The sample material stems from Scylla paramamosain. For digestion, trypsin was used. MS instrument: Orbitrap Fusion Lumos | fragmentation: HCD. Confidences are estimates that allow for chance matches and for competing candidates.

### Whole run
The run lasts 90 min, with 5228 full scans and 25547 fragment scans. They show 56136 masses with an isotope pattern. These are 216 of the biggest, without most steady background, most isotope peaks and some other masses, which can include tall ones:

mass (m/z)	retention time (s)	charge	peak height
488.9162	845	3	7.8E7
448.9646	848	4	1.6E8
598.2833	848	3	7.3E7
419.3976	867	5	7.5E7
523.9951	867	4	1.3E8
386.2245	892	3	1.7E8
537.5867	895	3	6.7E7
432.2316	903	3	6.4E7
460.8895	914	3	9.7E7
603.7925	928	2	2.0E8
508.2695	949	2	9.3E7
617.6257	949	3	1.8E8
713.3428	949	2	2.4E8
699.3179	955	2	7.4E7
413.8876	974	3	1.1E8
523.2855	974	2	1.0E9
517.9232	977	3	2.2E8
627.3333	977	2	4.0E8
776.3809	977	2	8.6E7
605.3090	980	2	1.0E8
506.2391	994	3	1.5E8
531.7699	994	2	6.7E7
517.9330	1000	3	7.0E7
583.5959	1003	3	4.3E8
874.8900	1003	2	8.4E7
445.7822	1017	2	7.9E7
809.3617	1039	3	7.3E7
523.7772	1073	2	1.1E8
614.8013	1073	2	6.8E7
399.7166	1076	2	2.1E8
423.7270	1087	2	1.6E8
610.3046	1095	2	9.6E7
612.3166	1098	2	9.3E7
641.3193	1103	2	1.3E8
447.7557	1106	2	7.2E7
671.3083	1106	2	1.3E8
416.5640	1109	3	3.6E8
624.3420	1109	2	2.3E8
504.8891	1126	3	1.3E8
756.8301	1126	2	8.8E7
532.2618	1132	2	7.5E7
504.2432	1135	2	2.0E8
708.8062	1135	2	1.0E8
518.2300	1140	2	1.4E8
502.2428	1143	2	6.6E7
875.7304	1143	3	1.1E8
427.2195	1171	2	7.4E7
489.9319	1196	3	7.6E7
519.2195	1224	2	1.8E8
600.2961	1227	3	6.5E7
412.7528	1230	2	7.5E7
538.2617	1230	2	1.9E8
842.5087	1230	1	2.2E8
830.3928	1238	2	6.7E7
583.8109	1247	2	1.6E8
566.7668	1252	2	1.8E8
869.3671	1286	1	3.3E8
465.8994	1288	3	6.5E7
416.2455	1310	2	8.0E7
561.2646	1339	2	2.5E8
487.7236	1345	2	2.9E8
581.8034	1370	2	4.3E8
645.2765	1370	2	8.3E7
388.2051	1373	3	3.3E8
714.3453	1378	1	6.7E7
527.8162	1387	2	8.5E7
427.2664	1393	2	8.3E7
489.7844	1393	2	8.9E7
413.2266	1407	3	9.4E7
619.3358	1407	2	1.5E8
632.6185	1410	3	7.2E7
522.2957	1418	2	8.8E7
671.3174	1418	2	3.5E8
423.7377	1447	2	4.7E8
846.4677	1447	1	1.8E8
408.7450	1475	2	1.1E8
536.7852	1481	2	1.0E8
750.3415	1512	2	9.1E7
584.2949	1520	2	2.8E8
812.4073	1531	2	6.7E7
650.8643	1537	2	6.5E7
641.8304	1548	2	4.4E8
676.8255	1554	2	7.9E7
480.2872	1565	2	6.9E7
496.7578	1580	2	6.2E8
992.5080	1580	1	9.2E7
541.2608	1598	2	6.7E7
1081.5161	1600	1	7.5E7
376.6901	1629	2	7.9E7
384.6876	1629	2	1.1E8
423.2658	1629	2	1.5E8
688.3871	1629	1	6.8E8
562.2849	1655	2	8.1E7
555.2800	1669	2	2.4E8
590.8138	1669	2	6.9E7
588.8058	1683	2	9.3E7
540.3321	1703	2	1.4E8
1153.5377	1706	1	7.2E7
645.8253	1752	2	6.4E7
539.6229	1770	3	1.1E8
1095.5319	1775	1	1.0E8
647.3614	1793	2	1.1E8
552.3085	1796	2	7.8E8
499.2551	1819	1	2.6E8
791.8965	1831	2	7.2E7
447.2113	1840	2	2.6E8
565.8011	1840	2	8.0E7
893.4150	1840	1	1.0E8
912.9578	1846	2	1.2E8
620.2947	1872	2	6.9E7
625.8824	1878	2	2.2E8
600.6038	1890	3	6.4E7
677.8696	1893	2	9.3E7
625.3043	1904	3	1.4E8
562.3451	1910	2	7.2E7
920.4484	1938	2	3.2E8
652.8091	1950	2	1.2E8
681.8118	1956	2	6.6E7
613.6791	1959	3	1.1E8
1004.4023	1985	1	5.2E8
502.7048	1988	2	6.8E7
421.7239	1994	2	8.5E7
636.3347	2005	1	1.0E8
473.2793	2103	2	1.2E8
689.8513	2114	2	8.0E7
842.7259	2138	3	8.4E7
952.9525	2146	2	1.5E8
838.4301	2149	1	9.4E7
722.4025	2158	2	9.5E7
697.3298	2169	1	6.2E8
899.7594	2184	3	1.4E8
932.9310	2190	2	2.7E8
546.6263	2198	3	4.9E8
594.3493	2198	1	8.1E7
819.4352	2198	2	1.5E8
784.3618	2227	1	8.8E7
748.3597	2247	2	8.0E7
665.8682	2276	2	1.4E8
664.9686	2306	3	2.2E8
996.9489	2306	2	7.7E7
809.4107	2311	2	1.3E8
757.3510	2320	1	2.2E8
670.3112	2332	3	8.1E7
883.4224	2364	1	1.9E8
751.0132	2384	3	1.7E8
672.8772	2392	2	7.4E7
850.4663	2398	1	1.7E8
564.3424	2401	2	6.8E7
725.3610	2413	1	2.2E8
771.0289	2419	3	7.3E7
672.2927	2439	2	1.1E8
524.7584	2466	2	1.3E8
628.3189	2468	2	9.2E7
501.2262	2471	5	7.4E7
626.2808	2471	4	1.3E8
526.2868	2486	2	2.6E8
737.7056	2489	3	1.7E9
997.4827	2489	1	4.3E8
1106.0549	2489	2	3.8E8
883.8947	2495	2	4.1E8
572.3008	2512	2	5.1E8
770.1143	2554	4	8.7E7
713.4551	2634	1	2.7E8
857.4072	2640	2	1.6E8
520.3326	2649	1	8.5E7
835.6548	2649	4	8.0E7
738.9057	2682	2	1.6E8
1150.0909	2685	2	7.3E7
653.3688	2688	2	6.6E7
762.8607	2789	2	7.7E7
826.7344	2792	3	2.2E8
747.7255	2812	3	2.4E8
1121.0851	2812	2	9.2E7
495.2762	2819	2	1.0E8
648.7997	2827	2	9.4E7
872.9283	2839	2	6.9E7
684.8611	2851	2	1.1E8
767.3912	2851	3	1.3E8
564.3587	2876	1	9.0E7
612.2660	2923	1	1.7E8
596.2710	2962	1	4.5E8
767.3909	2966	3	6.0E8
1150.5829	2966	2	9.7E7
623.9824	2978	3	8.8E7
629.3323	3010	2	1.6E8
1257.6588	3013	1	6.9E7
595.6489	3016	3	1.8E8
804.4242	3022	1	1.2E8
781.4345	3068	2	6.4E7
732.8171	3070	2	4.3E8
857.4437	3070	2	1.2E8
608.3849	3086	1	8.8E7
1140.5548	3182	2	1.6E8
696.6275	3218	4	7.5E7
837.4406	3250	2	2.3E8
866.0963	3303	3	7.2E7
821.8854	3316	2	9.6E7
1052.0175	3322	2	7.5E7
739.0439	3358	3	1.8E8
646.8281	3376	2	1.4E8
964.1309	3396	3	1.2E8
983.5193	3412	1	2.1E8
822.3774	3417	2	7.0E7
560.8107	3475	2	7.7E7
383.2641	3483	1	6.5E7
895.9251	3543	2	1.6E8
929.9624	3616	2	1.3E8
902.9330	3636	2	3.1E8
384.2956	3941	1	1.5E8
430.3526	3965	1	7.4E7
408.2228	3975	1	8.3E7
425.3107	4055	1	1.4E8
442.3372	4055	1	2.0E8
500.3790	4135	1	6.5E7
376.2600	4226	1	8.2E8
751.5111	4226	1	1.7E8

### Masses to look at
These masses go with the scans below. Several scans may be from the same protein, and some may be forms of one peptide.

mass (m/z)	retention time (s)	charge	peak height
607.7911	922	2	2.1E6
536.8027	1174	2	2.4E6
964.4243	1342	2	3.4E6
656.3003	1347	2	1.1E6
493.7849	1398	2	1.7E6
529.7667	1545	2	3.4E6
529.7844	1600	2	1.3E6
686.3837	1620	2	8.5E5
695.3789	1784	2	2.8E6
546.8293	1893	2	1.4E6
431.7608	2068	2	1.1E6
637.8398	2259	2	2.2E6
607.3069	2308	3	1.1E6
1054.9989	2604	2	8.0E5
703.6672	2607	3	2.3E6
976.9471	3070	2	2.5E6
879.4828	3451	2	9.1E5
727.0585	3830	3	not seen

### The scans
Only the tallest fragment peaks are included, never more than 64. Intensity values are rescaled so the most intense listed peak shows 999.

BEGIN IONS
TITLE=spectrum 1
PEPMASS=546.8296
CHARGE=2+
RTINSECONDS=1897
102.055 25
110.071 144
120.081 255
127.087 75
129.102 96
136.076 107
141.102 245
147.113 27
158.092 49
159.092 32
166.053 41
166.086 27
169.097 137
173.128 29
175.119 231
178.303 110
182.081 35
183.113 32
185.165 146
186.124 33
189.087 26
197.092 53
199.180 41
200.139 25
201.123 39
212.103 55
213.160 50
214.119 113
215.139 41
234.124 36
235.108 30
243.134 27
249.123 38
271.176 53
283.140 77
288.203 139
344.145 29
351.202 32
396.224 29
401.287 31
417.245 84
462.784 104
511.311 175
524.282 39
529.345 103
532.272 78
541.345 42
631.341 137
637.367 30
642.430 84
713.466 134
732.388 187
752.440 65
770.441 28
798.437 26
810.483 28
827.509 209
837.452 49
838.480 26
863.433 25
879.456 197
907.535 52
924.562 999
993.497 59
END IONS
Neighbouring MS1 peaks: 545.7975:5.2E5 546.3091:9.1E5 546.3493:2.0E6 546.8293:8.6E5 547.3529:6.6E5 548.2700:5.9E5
Top hit: APPNAIQILR
Confidence: very high
Alternatives: -
Fragment annotation: y8 = 924.562, a2 = 141.102, y1 = 175.119, y7 = 827.509, y9++ = 511.311, y2 = 288.203, b2 = 169.097, y6 = 713.466, y8++ = 462.784, y4 = 529.345, y5 = 642.430, PNA internal = 283.140, PN internal = 212.103, y2-NH3 = 271.176, y8-NH3 = 907.535, y1-NH3 = 158.092, PNAIQ internal = 524.282, y3 = 401.287, PNAIQI internal = 637.367, PNAI internal = 396.224, y7-NH3 = 810.483

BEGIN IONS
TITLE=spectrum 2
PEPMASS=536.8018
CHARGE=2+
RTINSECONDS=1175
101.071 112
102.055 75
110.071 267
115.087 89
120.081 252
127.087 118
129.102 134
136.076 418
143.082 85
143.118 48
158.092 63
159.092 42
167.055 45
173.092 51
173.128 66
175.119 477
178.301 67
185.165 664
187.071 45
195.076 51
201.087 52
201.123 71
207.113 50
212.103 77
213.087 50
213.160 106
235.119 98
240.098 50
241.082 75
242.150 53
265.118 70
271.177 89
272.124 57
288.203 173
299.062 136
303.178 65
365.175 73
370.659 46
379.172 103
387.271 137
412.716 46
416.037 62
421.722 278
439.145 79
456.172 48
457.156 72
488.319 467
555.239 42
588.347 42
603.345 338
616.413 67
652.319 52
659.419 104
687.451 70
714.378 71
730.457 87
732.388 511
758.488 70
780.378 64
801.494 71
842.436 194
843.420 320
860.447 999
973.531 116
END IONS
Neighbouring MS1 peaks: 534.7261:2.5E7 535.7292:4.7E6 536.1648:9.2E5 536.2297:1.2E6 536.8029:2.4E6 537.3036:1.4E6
Top hit: VIQEDTVIR
Confidence: very high
Alternatives: -
Fragment annotation: y7 = 860.447, a2 = 185.165, y6 = 732.388, y1 = 175.119, y4 = 488.319, y5 = 603.345, y7-NH3 = 843.420, y7-H2O++ = 421.722, y7-H2O = 842.436, y2 = 288.203, y3 = 387.271, y8 = 973.531, imm. Q = 101.071, b2 = 213.160, y2-NH3 = 271.177, imm. E = 102.055, TV internal = 201.123, y6-H2O = 714.378, TV-CO internal = 173.128, y1-NH3 = 158.092, IQ internal = 242.150

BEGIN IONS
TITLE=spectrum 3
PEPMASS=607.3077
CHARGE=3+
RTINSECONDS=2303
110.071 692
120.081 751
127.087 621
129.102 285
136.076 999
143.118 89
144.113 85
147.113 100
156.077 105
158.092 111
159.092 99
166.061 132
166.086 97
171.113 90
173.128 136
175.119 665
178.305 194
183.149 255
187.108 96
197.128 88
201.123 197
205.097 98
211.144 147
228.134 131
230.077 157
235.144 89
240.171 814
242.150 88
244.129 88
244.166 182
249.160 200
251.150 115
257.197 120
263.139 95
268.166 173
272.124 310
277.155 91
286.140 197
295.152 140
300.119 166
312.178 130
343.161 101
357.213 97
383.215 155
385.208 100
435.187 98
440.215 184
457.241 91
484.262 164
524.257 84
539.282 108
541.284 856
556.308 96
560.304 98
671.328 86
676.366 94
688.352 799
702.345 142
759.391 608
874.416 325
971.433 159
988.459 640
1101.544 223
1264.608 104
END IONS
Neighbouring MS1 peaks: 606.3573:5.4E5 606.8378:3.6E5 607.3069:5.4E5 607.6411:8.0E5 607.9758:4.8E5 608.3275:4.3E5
Top hit: (+43.01)-KLGDVYINDAFGTAHR
Confidence: moderate
Alternatives: K(+43.01)LGDVYINDAFGTAHR, very low
Localization is not certain.
Fragment annotation, assuming the first: imm. Y = 136.076, y5 = 541.284, y6 = 688.352, imm. F = 120.081, imm. H = 110.071, y1 = 175.119, y9 = 988.459, y7 = 759.391, y8 = 874.416, GDV internal = 272.124, y10 = 1101.544, YI-CO internal = 249.160, LGD internal = 286.140, b4-NH3 = 440.215, b2-NH3 = 268.166, y4 = 484.262, y9-NH3 = 971.433, ND internal = 230.077, y3 = 383.215, b6-NH3 = 702.345, y2-NH3 = 295.152, IN internal = 228.134, y2 = 312.178, a2 = 257.197, y1-NH3 = 158.092, b5-NH3 = 539.282, y11 = 1264.608, IND internal = 343.161, LGDV internal = 385.208, GDVY internal = 435.187, FG internal = 205.097, b5 = 556.308, VY internal = 263.139, b4 = 457.241, YI internal = 277.155, LG internal = 171.113, LG-CO internal = 143.118, VY-CO internal = 235.144, y6-NH3 = 671.328, a1 = 144.113, y5-NH3 = 524.257

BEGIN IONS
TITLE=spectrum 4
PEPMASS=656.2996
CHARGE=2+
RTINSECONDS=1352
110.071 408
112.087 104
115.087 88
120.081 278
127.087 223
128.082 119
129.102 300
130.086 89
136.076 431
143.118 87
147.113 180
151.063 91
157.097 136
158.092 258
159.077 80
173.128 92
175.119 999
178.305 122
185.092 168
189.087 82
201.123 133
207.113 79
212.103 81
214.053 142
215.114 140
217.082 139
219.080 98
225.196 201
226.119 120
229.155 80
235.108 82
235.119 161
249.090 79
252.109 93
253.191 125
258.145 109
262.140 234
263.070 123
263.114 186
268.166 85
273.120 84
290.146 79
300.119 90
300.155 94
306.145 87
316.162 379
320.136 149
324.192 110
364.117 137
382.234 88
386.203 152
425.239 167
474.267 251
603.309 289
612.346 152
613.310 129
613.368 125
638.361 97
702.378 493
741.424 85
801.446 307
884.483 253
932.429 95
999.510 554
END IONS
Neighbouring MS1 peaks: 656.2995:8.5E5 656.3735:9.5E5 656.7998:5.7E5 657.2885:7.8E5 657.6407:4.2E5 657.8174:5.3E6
Top hit: TM(+15.99)DM(+15.99)VVEAIDR
Confidence: very high
Alternatives: -
Fragment annotation: y1 = 175.119, y9-CH4SO = 999.510, y6 = 702.378, y7 = 801.446, y5 = 603.309, y1-NH3 = 158.092, y8-CH4SO = 884.483, y4 = 474.267, b2-CH4SO = 185.092, y3-NH3 = 386.203, b3 = 364.117, imm. R-NH3 = 112.087, VEA internal = 300.155, b3-CH4SO = 300.119, y2-NH3 = 273.120, b2 = 249.090, y2 = 290.146

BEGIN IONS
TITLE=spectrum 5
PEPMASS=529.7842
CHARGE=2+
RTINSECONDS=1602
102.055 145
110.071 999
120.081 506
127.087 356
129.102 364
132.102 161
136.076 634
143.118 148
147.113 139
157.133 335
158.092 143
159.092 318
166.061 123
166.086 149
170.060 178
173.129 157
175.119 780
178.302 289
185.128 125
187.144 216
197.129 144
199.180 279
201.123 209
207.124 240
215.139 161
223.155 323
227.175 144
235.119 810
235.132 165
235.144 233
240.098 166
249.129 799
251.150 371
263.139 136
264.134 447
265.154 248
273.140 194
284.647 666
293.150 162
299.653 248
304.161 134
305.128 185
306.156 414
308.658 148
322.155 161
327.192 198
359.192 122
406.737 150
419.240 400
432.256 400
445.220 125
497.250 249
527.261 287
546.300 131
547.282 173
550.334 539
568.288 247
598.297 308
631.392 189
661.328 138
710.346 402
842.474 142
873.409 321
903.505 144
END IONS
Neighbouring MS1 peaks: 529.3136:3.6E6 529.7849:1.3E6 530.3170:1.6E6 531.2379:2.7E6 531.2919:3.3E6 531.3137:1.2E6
Top hit: no confident match

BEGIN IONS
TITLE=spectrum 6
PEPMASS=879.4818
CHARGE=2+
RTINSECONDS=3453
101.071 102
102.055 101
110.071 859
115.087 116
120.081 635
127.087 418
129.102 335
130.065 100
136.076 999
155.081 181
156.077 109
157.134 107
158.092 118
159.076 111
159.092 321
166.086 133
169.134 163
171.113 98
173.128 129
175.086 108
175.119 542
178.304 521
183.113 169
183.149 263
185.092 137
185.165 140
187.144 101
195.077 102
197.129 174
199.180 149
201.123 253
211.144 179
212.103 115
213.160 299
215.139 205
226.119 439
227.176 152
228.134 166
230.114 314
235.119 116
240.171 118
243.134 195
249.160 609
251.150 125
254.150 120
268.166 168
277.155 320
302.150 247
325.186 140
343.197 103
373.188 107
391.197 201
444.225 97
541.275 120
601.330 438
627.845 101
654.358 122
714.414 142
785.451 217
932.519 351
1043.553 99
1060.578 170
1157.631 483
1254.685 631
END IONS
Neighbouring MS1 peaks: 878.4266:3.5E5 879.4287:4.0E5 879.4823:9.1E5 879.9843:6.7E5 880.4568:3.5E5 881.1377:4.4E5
Top hit: YILNPPQFALPSLER
Confidence: high
Alternatives: -
Fragment annotation: imm. Y = 136.076, imm. F = 120.081, b11 = 1254.685, a2 = 249.160, y1 = 175.119, b10 = 1157.631, b5 = 601.330, y8 = 932.519, b2 = 277.155, y7 = 785.451, y9 = 1060.578, y6 = 714.414, LNP internal = 325.186, PPQFAL internal = 654.358, PPQFA internal = 541.275, y1-NH3 = 158.092, PQF internal = 373.188, imm. Q = 101.071, y11++ = 627.845, imm. E = 102.055, y9-NH3 = 1043.553, PQFA internal = 444.225

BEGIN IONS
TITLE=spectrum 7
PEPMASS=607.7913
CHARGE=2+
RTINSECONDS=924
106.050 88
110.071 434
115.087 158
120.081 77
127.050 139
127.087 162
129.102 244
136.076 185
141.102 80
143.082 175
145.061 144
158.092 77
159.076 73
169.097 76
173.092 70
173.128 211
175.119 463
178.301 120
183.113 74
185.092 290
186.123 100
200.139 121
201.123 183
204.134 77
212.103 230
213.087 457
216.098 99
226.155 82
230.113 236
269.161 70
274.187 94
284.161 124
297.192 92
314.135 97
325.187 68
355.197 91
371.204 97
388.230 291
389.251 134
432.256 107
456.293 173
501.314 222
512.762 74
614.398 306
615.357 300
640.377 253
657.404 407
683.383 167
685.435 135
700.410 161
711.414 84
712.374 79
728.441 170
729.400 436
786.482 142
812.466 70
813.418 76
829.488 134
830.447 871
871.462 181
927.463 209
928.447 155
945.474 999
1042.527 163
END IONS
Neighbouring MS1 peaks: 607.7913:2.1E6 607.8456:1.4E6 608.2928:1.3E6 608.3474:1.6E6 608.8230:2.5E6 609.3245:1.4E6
Top hit: GDPDTNNINVR
Confidence: very high
Alternatives: -
Fragment annotation: y8 = 945.474, y7 = 830.447, y1 = 175.119, y6 = 729.400, y5 = 615.357, y3 = 388.230, y4 = 501.314, y8-H2O = 927.463, y9 = 1042.527, y8-NH3 = 928.447, a2 = 145.061, PDT internal = 314.135, y3-NH3 = 371.204, y2 = 274.187, y6-NH3 = 712.374, y1-NH3 = 158.092, y7-NH3 = 813.418, y9-H2O++ = 512.762

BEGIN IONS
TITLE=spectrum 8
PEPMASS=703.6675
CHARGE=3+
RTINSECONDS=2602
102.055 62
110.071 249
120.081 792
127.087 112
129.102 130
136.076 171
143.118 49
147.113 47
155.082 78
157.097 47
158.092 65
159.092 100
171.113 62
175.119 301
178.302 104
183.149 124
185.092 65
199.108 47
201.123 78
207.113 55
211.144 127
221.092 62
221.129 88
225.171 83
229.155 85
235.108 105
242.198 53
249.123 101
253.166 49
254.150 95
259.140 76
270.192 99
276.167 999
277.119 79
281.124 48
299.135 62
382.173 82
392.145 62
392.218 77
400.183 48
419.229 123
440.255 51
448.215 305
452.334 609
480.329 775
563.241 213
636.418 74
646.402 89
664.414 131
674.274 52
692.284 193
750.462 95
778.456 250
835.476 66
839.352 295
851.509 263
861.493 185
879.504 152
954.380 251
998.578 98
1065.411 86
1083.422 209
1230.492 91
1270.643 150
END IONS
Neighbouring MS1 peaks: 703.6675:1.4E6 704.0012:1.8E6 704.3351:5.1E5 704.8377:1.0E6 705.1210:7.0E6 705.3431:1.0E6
Top hit: RLPIPSNTFEDFEDGDTR
Confidence: very high
Alternatives: -
Fragment annotation: y2 = 276.167, imm. F = 120.081, b4 = 480.329, a4 = 452.334, y4 = 448.215, y1 = 175.119, y7 = 839.352, a8 = 851.509, y8 = 954.380, b7 = 778.456, y5 = 563.241, y9 = 1083.422, y6 = 692.284, b8-H2O = 861.493, b8 = 879.504, b11 = 1270.643, b6 = 664.414, LP internal = 211.144, LP-CO internal = 183.149, b2-NH3++ = 127.087, TF internal = 249.123, b2 = 270.192, a7 = 750.462, y10 = 1230.492, b6-H2O = 646.402, TF-CO internal = 221.129, y9-H2O = 1065.411, FE internal = 277.119, y2-NH3 = 259.140, a6 = 636.418, PS internal = 185.092, y1-NH3 = 158.092, FED internal = 392.145, PSN internal = 299.135, imm. E = 102.055, a2 = 242.198, y6-H2O = 674.274, b8++ = 440.255, b2-NH3 = 253.166, PSNT internal = 400.183, PSN-H2O internal = 281.124, PS-CO internal = 157.097

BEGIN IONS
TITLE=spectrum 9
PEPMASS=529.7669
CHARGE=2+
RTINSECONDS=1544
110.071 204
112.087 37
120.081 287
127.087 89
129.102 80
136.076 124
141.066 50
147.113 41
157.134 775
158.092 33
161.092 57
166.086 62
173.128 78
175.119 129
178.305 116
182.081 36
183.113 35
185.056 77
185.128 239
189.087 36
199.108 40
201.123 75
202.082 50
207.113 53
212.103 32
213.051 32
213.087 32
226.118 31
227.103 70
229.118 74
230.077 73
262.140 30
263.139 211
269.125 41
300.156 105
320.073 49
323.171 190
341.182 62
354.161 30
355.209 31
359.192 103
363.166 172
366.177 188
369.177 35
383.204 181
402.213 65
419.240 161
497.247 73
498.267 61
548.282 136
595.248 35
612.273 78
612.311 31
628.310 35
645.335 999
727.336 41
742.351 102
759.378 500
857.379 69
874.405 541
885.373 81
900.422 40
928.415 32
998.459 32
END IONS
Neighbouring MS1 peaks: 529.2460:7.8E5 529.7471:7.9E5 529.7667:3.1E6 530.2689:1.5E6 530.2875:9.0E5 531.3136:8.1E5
Top hit: ALDNPERPF
Confidence: very high
Alternatives: -
Fragment annotation: y5 = 645.335, a2 = 157.134, y7 = 874.405, y6 = 759.378, imm. F = 120.081, b2 = 185.128, y2 = 263.139, y5++ = 323.171, PER internal = 383.204, y3 = 419.240, y4 = 548.282, b3 = 300.156, y6-NH3 = 742.351, LD-CO internal = 201.123, LD internal = 229.118, DN internal = 230.077, NPER internal = 497.247, PE internal = 227.103, y7-NH3 = 857.379, y3-NH3 = 402.213, y1 = 166.086, DN-CO internal = 202.082, PE-CO internal = 199.108, imm. R-NH3 = 112.087, y5-NH3 = 628.310, NP internal = 212.103

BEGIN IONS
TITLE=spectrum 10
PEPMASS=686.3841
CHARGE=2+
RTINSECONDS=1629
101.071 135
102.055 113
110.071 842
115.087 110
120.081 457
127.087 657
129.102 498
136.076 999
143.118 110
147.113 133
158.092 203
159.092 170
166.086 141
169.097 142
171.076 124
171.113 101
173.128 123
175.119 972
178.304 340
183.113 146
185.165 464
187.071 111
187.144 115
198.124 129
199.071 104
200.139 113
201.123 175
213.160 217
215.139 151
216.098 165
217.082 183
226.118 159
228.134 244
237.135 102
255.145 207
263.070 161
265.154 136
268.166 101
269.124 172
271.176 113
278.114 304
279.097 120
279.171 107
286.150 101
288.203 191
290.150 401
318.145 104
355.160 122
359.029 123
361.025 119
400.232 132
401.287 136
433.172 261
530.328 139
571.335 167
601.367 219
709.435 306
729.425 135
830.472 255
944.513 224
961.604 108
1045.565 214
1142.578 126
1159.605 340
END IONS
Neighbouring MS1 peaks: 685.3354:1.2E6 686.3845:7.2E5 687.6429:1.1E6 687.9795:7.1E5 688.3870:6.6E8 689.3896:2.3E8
Top hit: VLNTNTQAELLR
Confidence: very high
Alternatives: -
Fragment annotation: y1 = 175.119, a2 = 185.165, y10 = 1159.605, y7 = 830.472, y8 = 944.513, y5 = 601.367, b2 = 213.160, y9 = 1045.565, y1-NH3 = 158.092, y2 = 288.203, y4 = 530.328, y3 = 401.287, imm. Q = 101.071, y6 = 729.425, y10-NH3 = 1142.578, imm. E = 102.055, y2-NH3 = 271.176

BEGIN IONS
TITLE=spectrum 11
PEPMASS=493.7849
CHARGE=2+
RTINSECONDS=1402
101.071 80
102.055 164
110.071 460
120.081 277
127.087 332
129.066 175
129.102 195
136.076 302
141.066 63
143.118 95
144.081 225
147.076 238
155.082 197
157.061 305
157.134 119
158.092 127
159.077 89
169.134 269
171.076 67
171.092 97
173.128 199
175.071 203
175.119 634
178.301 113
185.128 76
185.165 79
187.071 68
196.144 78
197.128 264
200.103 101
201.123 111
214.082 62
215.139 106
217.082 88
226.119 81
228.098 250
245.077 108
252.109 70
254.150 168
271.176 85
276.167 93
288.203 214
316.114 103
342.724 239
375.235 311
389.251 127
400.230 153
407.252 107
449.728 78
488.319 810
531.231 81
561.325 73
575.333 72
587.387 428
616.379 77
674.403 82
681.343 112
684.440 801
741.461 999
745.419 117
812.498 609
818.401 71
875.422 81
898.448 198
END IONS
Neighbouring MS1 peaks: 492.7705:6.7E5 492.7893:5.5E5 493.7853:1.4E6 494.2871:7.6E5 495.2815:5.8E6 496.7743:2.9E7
Top hit: QLENIITR
Confidence: high
Alternatives: -
Fragment annotation: y1 = 175.119, imm. E = 102.055, y1-NH3 = 158.092, y3 = 389.251, y6 = 745.419, y2 = 276.167, a1 = 101.071, y5 = 616.379

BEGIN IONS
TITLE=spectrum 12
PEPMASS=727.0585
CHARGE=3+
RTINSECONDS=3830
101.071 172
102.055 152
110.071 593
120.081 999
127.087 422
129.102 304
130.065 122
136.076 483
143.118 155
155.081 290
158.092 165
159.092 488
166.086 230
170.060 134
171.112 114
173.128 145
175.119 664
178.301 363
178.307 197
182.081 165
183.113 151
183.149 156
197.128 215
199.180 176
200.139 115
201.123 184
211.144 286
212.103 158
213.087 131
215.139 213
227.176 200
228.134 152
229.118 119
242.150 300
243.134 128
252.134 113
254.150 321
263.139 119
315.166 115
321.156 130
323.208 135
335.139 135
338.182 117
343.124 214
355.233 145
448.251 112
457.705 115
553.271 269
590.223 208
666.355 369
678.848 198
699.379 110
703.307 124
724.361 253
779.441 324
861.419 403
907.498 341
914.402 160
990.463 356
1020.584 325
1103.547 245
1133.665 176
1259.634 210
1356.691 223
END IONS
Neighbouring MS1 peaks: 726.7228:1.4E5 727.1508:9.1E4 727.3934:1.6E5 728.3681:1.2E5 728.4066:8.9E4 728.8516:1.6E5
Top hit: M(+15.99)AEQNLQTIILQLISQYR at M+1
Confidence: very high
Alternatives: -
Fragment annotation: y1 = 175.119, imm. Y = 136.076, y5 = 666.355, y7 = 907.498, y8 = 1020.584, y6 = 779.441, b2-CH4SO = 155.081, y4 = 553.271, b5 = 590.223, y9 = 1133.665, imm. Q = 101.071, y1-NH3 = 158.092, b8-H2O = 914.402, imm. E = 102.055, ILQ internal = 355.233, y2-NH3 = 321.156, b6 = 703.307, y2 = 338.182

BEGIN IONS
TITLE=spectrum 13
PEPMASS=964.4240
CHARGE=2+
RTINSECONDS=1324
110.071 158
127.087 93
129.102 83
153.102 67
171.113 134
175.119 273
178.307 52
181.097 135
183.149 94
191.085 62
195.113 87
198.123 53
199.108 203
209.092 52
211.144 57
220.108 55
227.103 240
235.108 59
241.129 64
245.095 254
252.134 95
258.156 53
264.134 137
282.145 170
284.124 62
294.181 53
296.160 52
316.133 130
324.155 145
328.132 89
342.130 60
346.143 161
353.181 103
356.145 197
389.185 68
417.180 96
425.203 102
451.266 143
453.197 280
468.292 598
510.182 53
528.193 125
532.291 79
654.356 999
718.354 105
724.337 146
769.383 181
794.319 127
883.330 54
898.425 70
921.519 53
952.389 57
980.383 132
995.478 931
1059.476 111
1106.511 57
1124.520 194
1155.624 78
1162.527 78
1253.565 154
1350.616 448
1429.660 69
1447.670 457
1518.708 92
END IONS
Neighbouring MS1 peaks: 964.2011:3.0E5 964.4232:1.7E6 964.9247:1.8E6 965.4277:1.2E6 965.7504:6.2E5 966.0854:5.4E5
Top hit: TPM(+15.99)APPEEPEDGEPIM(+15.99)R
Confidence: high
Alternatives: -
Fragment annotation: y6-CH4SO = 654.356, y9-CH4SO = 995.478, y4-CH4SO = 468.292, y13-CH4SO = 1447.670, y12-CH4SO = 1350.616, y1 = 175.119, b2 = 199.108, y10-CH4SO = 1124.520, y7-CH4SO = 769.383, b3-CH4SO = 282.145, b3 = 346.143, y11-CH4SO = 1253.565, b2-H2O = 181.097, a2 = 171.113, y9 = 1059.476, y6 = 718.354, b4-CH4SO = 353.181, b4 = 417.180, y14-CH4SO = 1518.708, b3-H2O = 328.132, y4 = 532.291, y8-CH4SO = 898.425, a4 = 389.185, y2-CH4SO = 258.156

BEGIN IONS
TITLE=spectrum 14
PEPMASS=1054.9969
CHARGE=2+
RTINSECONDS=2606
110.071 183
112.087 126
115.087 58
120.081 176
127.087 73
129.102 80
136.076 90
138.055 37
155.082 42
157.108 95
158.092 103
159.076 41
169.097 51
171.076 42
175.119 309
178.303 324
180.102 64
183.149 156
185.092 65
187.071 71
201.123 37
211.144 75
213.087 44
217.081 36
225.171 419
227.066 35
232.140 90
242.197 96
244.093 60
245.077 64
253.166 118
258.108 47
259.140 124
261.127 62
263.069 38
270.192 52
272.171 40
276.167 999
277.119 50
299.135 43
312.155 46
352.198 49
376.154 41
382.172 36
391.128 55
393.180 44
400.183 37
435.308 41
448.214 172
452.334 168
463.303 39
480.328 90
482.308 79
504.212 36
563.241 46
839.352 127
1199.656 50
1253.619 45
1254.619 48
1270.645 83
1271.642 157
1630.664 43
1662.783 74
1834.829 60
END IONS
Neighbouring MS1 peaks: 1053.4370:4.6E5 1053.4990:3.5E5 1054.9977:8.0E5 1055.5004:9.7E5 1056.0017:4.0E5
The same neutral mass as scan 8, in a different charge state and at about the same time. Shared peaks include that scan's b2, b4, b11, y1, y2, y4, y5 and y7.
Top hit: RLPIPSNTFEDFEDGDTR
Confidence: high
Alternatives: -
Fragment annotation: y2 = 276.167, y1 = 175.119, imm. F = 120.081, y4 = 448.214, a4 = 452.334, LP-CO internal = 183.149, y7 = 839.352, imm. R-NH3 = 112.087, y2-NH3 = 259.140, b2-NH3 = 253.166, y1-NH3 = 158.092, a2 = 242.197, y1-H2O = 157.108, b4 = 480.328, b11 = 1270.645, LP internal = 211.144, PS internal = 185.092, ED internal = 245.077, b2 = 270.192, FE internal = 277.119, b11-NH3 M+1 = 1254.619, y5 = 563.241, b11-NH3 = 1253.619, PSN internal = 299.135, b4-NH3 = 463.303, PSNT internal = 400.183, DT internal = 217.081, ED-H2O internal = 227.066

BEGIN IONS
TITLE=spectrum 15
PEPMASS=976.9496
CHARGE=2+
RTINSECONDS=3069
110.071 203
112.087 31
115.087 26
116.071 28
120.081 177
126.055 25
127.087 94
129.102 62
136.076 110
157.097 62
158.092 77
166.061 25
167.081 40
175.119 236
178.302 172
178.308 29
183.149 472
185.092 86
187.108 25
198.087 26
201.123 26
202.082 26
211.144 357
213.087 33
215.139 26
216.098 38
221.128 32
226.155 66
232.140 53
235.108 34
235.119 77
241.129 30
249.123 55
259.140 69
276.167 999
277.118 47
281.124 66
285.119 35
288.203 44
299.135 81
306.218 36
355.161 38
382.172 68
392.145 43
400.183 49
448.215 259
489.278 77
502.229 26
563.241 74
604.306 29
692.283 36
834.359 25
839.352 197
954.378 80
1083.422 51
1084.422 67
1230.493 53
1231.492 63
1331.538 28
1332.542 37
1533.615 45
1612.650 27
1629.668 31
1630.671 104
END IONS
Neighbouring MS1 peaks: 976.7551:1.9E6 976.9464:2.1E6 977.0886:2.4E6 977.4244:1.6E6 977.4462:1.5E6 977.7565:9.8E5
Against scan 14, this peptide measures about 156.09 Da lighter. The peaks in common include scan 14's y1, y2, y4, y5 and y7.
Top hit: LPIPSNTFEDFEDGDTR
Confidence: very high
Alternatives: -
Fragment annotation: y2 = 276.167, a2 = 183.149, b2 = 211.144, y4 = 448.215, y1 = 175.119, y7 = 839.352, imm. F = 120.081, PS internal = 185.092, PSN internal = 299.135, y8 = 954.378, y1-NH3 = 158.092, y5 = 563.241, y2-NH3 = 259.140, y9 M+1 = 1084.422, PSN-H2O internal = 281.124, y10 M+1 = 1231.492, PS-CO internal = 157.097, TF internal = 249.123, y10 = 1230.493, y9 = 1083.422, PSNT internal = 400.183, FE internal = 277.118, FED internal = 392.145, PS-H2O internal = 167.081, NT internal = 216.098, y11 M+1 = 1332.542, b3-H2O = 306.218, y6 = 692.283, TF-CO internal = 221.128, y14 = 1629.668, imm. R-NH3 = 112.087, y11 = 1331.538, y14-NH3 = 1612.650, NT-H2O internal = 198.087, SN internal = 202.082

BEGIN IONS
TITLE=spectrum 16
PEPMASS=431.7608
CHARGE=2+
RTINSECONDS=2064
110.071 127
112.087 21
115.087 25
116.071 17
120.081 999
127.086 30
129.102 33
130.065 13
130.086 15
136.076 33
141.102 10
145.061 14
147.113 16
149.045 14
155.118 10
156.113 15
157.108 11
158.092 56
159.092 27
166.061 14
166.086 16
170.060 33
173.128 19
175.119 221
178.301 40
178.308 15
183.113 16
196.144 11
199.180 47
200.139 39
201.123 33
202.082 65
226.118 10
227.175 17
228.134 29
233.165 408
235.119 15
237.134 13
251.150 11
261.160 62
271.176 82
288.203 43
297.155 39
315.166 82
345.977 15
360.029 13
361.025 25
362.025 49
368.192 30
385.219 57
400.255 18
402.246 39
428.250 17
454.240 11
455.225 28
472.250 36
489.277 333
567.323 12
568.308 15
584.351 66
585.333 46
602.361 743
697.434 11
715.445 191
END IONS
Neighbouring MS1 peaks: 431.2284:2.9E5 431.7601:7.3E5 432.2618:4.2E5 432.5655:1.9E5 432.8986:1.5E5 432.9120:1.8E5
Top hit: FLLSNLR
Confidence: high
Alternatives: -
Fragment annotation: imm. F = 120.081, y5 = 602.361, a2 = 233.165, y4 = 489.277, y1 = 175.119, y6 = 715.445, LSN internal = 315.166, y2-NH3 = 271.176, y5-H2O = 584.351, SN internal = 202.082, b2 = 261.160, y3-NH3 = 385.219, y1-NH3 = 158.092, LL-CO internal = 199.180, y5-NH3 = 585.333, y2 = 288.203, NL-CO internal = 200.139, y3 = 402.246, LSN-H2O internal = 297.155, y4-NH3 = 472.250, LS internal = 201.123, NL internal = 228.134, imm. R-NH3 = 112.087, LS-CO internal = 173.128, LLSN internal = 428.250, LL internal = 227.175, LS-H2O internal = 183.113, y6-H2O = 697.434, y1-H2O = 157.108

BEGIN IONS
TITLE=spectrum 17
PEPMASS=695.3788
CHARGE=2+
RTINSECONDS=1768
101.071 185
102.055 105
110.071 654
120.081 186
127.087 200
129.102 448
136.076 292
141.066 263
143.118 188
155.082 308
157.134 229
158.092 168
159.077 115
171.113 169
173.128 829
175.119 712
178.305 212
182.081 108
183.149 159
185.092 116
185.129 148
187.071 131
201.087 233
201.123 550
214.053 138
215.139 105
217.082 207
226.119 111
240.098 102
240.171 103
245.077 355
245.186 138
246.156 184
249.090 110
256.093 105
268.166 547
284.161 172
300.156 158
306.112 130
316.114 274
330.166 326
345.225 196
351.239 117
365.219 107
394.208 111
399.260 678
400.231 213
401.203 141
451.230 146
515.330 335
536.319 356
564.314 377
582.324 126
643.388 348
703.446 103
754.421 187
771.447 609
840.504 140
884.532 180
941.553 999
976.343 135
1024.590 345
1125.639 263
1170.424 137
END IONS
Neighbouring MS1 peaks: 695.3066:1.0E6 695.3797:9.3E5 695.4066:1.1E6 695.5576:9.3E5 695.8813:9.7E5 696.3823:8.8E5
Top hit: SLTM(+15.99)GLQQGIVAR
Confidence: very high
Alternatives: -
Fragment annotation: y9 = 941.553, a2 = 173.128, y1 = 175.119, y7 = 771.447, b2 = 201.123, y6 = 643.388, y10-CH4SO = 1024.590, y5 = 515.330, y11-CH4SO = 1125.639, y3 = 345.225, y7-NH3 = 754.421, imm. Q = 101.071, y2 = 246.156, y8 = 884.532, b3-H2O = 284.161, y1-NH3 = 158.092, TM(+15.99)G internal = 306.112

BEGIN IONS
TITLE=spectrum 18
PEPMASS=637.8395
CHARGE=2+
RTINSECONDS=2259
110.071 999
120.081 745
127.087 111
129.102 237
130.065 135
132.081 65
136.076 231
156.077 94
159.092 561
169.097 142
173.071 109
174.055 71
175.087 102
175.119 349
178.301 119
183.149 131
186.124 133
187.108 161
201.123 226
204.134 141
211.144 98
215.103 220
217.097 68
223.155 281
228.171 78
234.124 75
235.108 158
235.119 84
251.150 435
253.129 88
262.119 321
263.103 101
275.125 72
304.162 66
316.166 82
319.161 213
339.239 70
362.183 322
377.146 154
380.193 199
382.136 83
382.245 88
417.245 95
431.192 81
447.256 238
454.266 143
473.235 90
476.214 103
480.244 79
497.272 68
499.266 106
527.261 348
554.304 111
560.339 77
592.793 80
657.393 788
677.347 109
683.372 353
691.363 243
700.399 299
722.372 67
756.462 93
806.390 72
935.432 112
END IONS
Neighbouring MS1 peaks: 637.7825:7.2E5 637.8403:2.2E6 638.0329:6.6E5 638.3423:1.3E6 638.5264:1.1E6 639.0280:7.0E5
Top hit: no peptide assigned

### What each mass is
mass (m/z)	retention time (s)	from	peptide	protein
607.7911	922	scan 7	GDPDTNNINVR	Dystroglycan 1 (A0AAW0TTL6)
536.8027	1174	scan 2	VIQEDTVIR	Cytochrome P450 302a1, mitochondrial (A0AAW0T8F6)
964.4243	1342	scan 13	TPM(+15.99)APPEEPEDGEPIM(+15.99)R	Dystroglycan 1 (A0AAW0TTL6)
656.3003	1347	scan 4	TM(+15.99)DM(+15.99)VVEAIDR	H15 domain-containing protein (A0AAW0TQA1)
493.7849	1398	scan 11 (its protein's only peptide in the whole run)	QLENIITR	RNA helicase (A0AAW0UQL1) (rests on one peptide)
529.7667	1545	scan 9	ALDNPERPF	Phosphoglycerate kinase (A0AAW0T060)
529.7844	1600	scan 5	unknown	-
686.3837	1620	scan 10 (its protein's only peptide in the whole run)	VLNTNTQAELLR	PH domain-containing protein (A0AAW0UPL0) (rests on one peptide)
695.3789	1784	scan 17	SLTM(+15.99)GLQQGIVAR	H15 domain-containing protein (A0AAW0TQA1)
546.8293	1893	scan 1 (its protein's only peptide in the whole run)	APPNAIQILR	CLIP domain-containing serine protease (A0AAW0V0G3) (rests on one peptide)
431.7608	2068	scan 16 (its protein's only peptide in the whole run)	FLLSNLR	1,4-alpha-glucan branching enzyme (A0AAW0SMU2) (rests on one peptide)
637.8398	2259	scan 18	unknown	-
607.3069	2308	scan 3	(+43.01)-KLGDVYINDAFGTAHR (site uncertain)	Phosphoglycerate kinase (A0AAW0T060)
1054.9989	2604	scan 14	RLPIPSNTFEDFEDGDTR	Dystroglycan 1 (A0AAW0TTL6)
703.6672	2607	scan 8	RLPIPSNTFEDFEDGDTR	Dystroglycan 1 (A0AAW0TTL6)
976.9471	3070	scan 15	LPIPSNTFEDFEDGDTR	Dystroglycan 1 (A0AAW0TTL6)
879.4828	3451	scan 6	YILNPPQFALPSLER	Coatomer subunit gamma (A0AAW0UUV8)
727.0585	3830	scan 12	M(+15.99)AEQNLQTIILQLISQYR at M+1	Cytochrome P450 302a1, mitochondrial (A0AAW0T8F6)

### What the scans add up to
- Scans 2 and 12: 2 peptides of Cytochrome P450 302a1, mitochondrial (O3P69_015840, A0AAW0T8F6). These scans cover residues 421-429 and 491-508 of its 538 residues.
- Scans 3 and 9: 2 peptides of Phosphoglycerate kinase (O3P69_008036, A0AAW0T060). These scans cover residues 154-169 and 198-206 of its 415 residues.
- Scans 4 and 17: 2 peptides of H15 domain-containing protein (O3P69_012798, A0AAW0TQA1). These scans cover residues 94-104 and 139-151 of its 222 residues.
- Scans 7, 8, 13, 14 and 15: 4 peptides of Dystroglycan 1 (O3P69_012857, A0AAW0TTL6). These scans cover residues 435-452, 561-571 and 652-668 of its 1055 residues.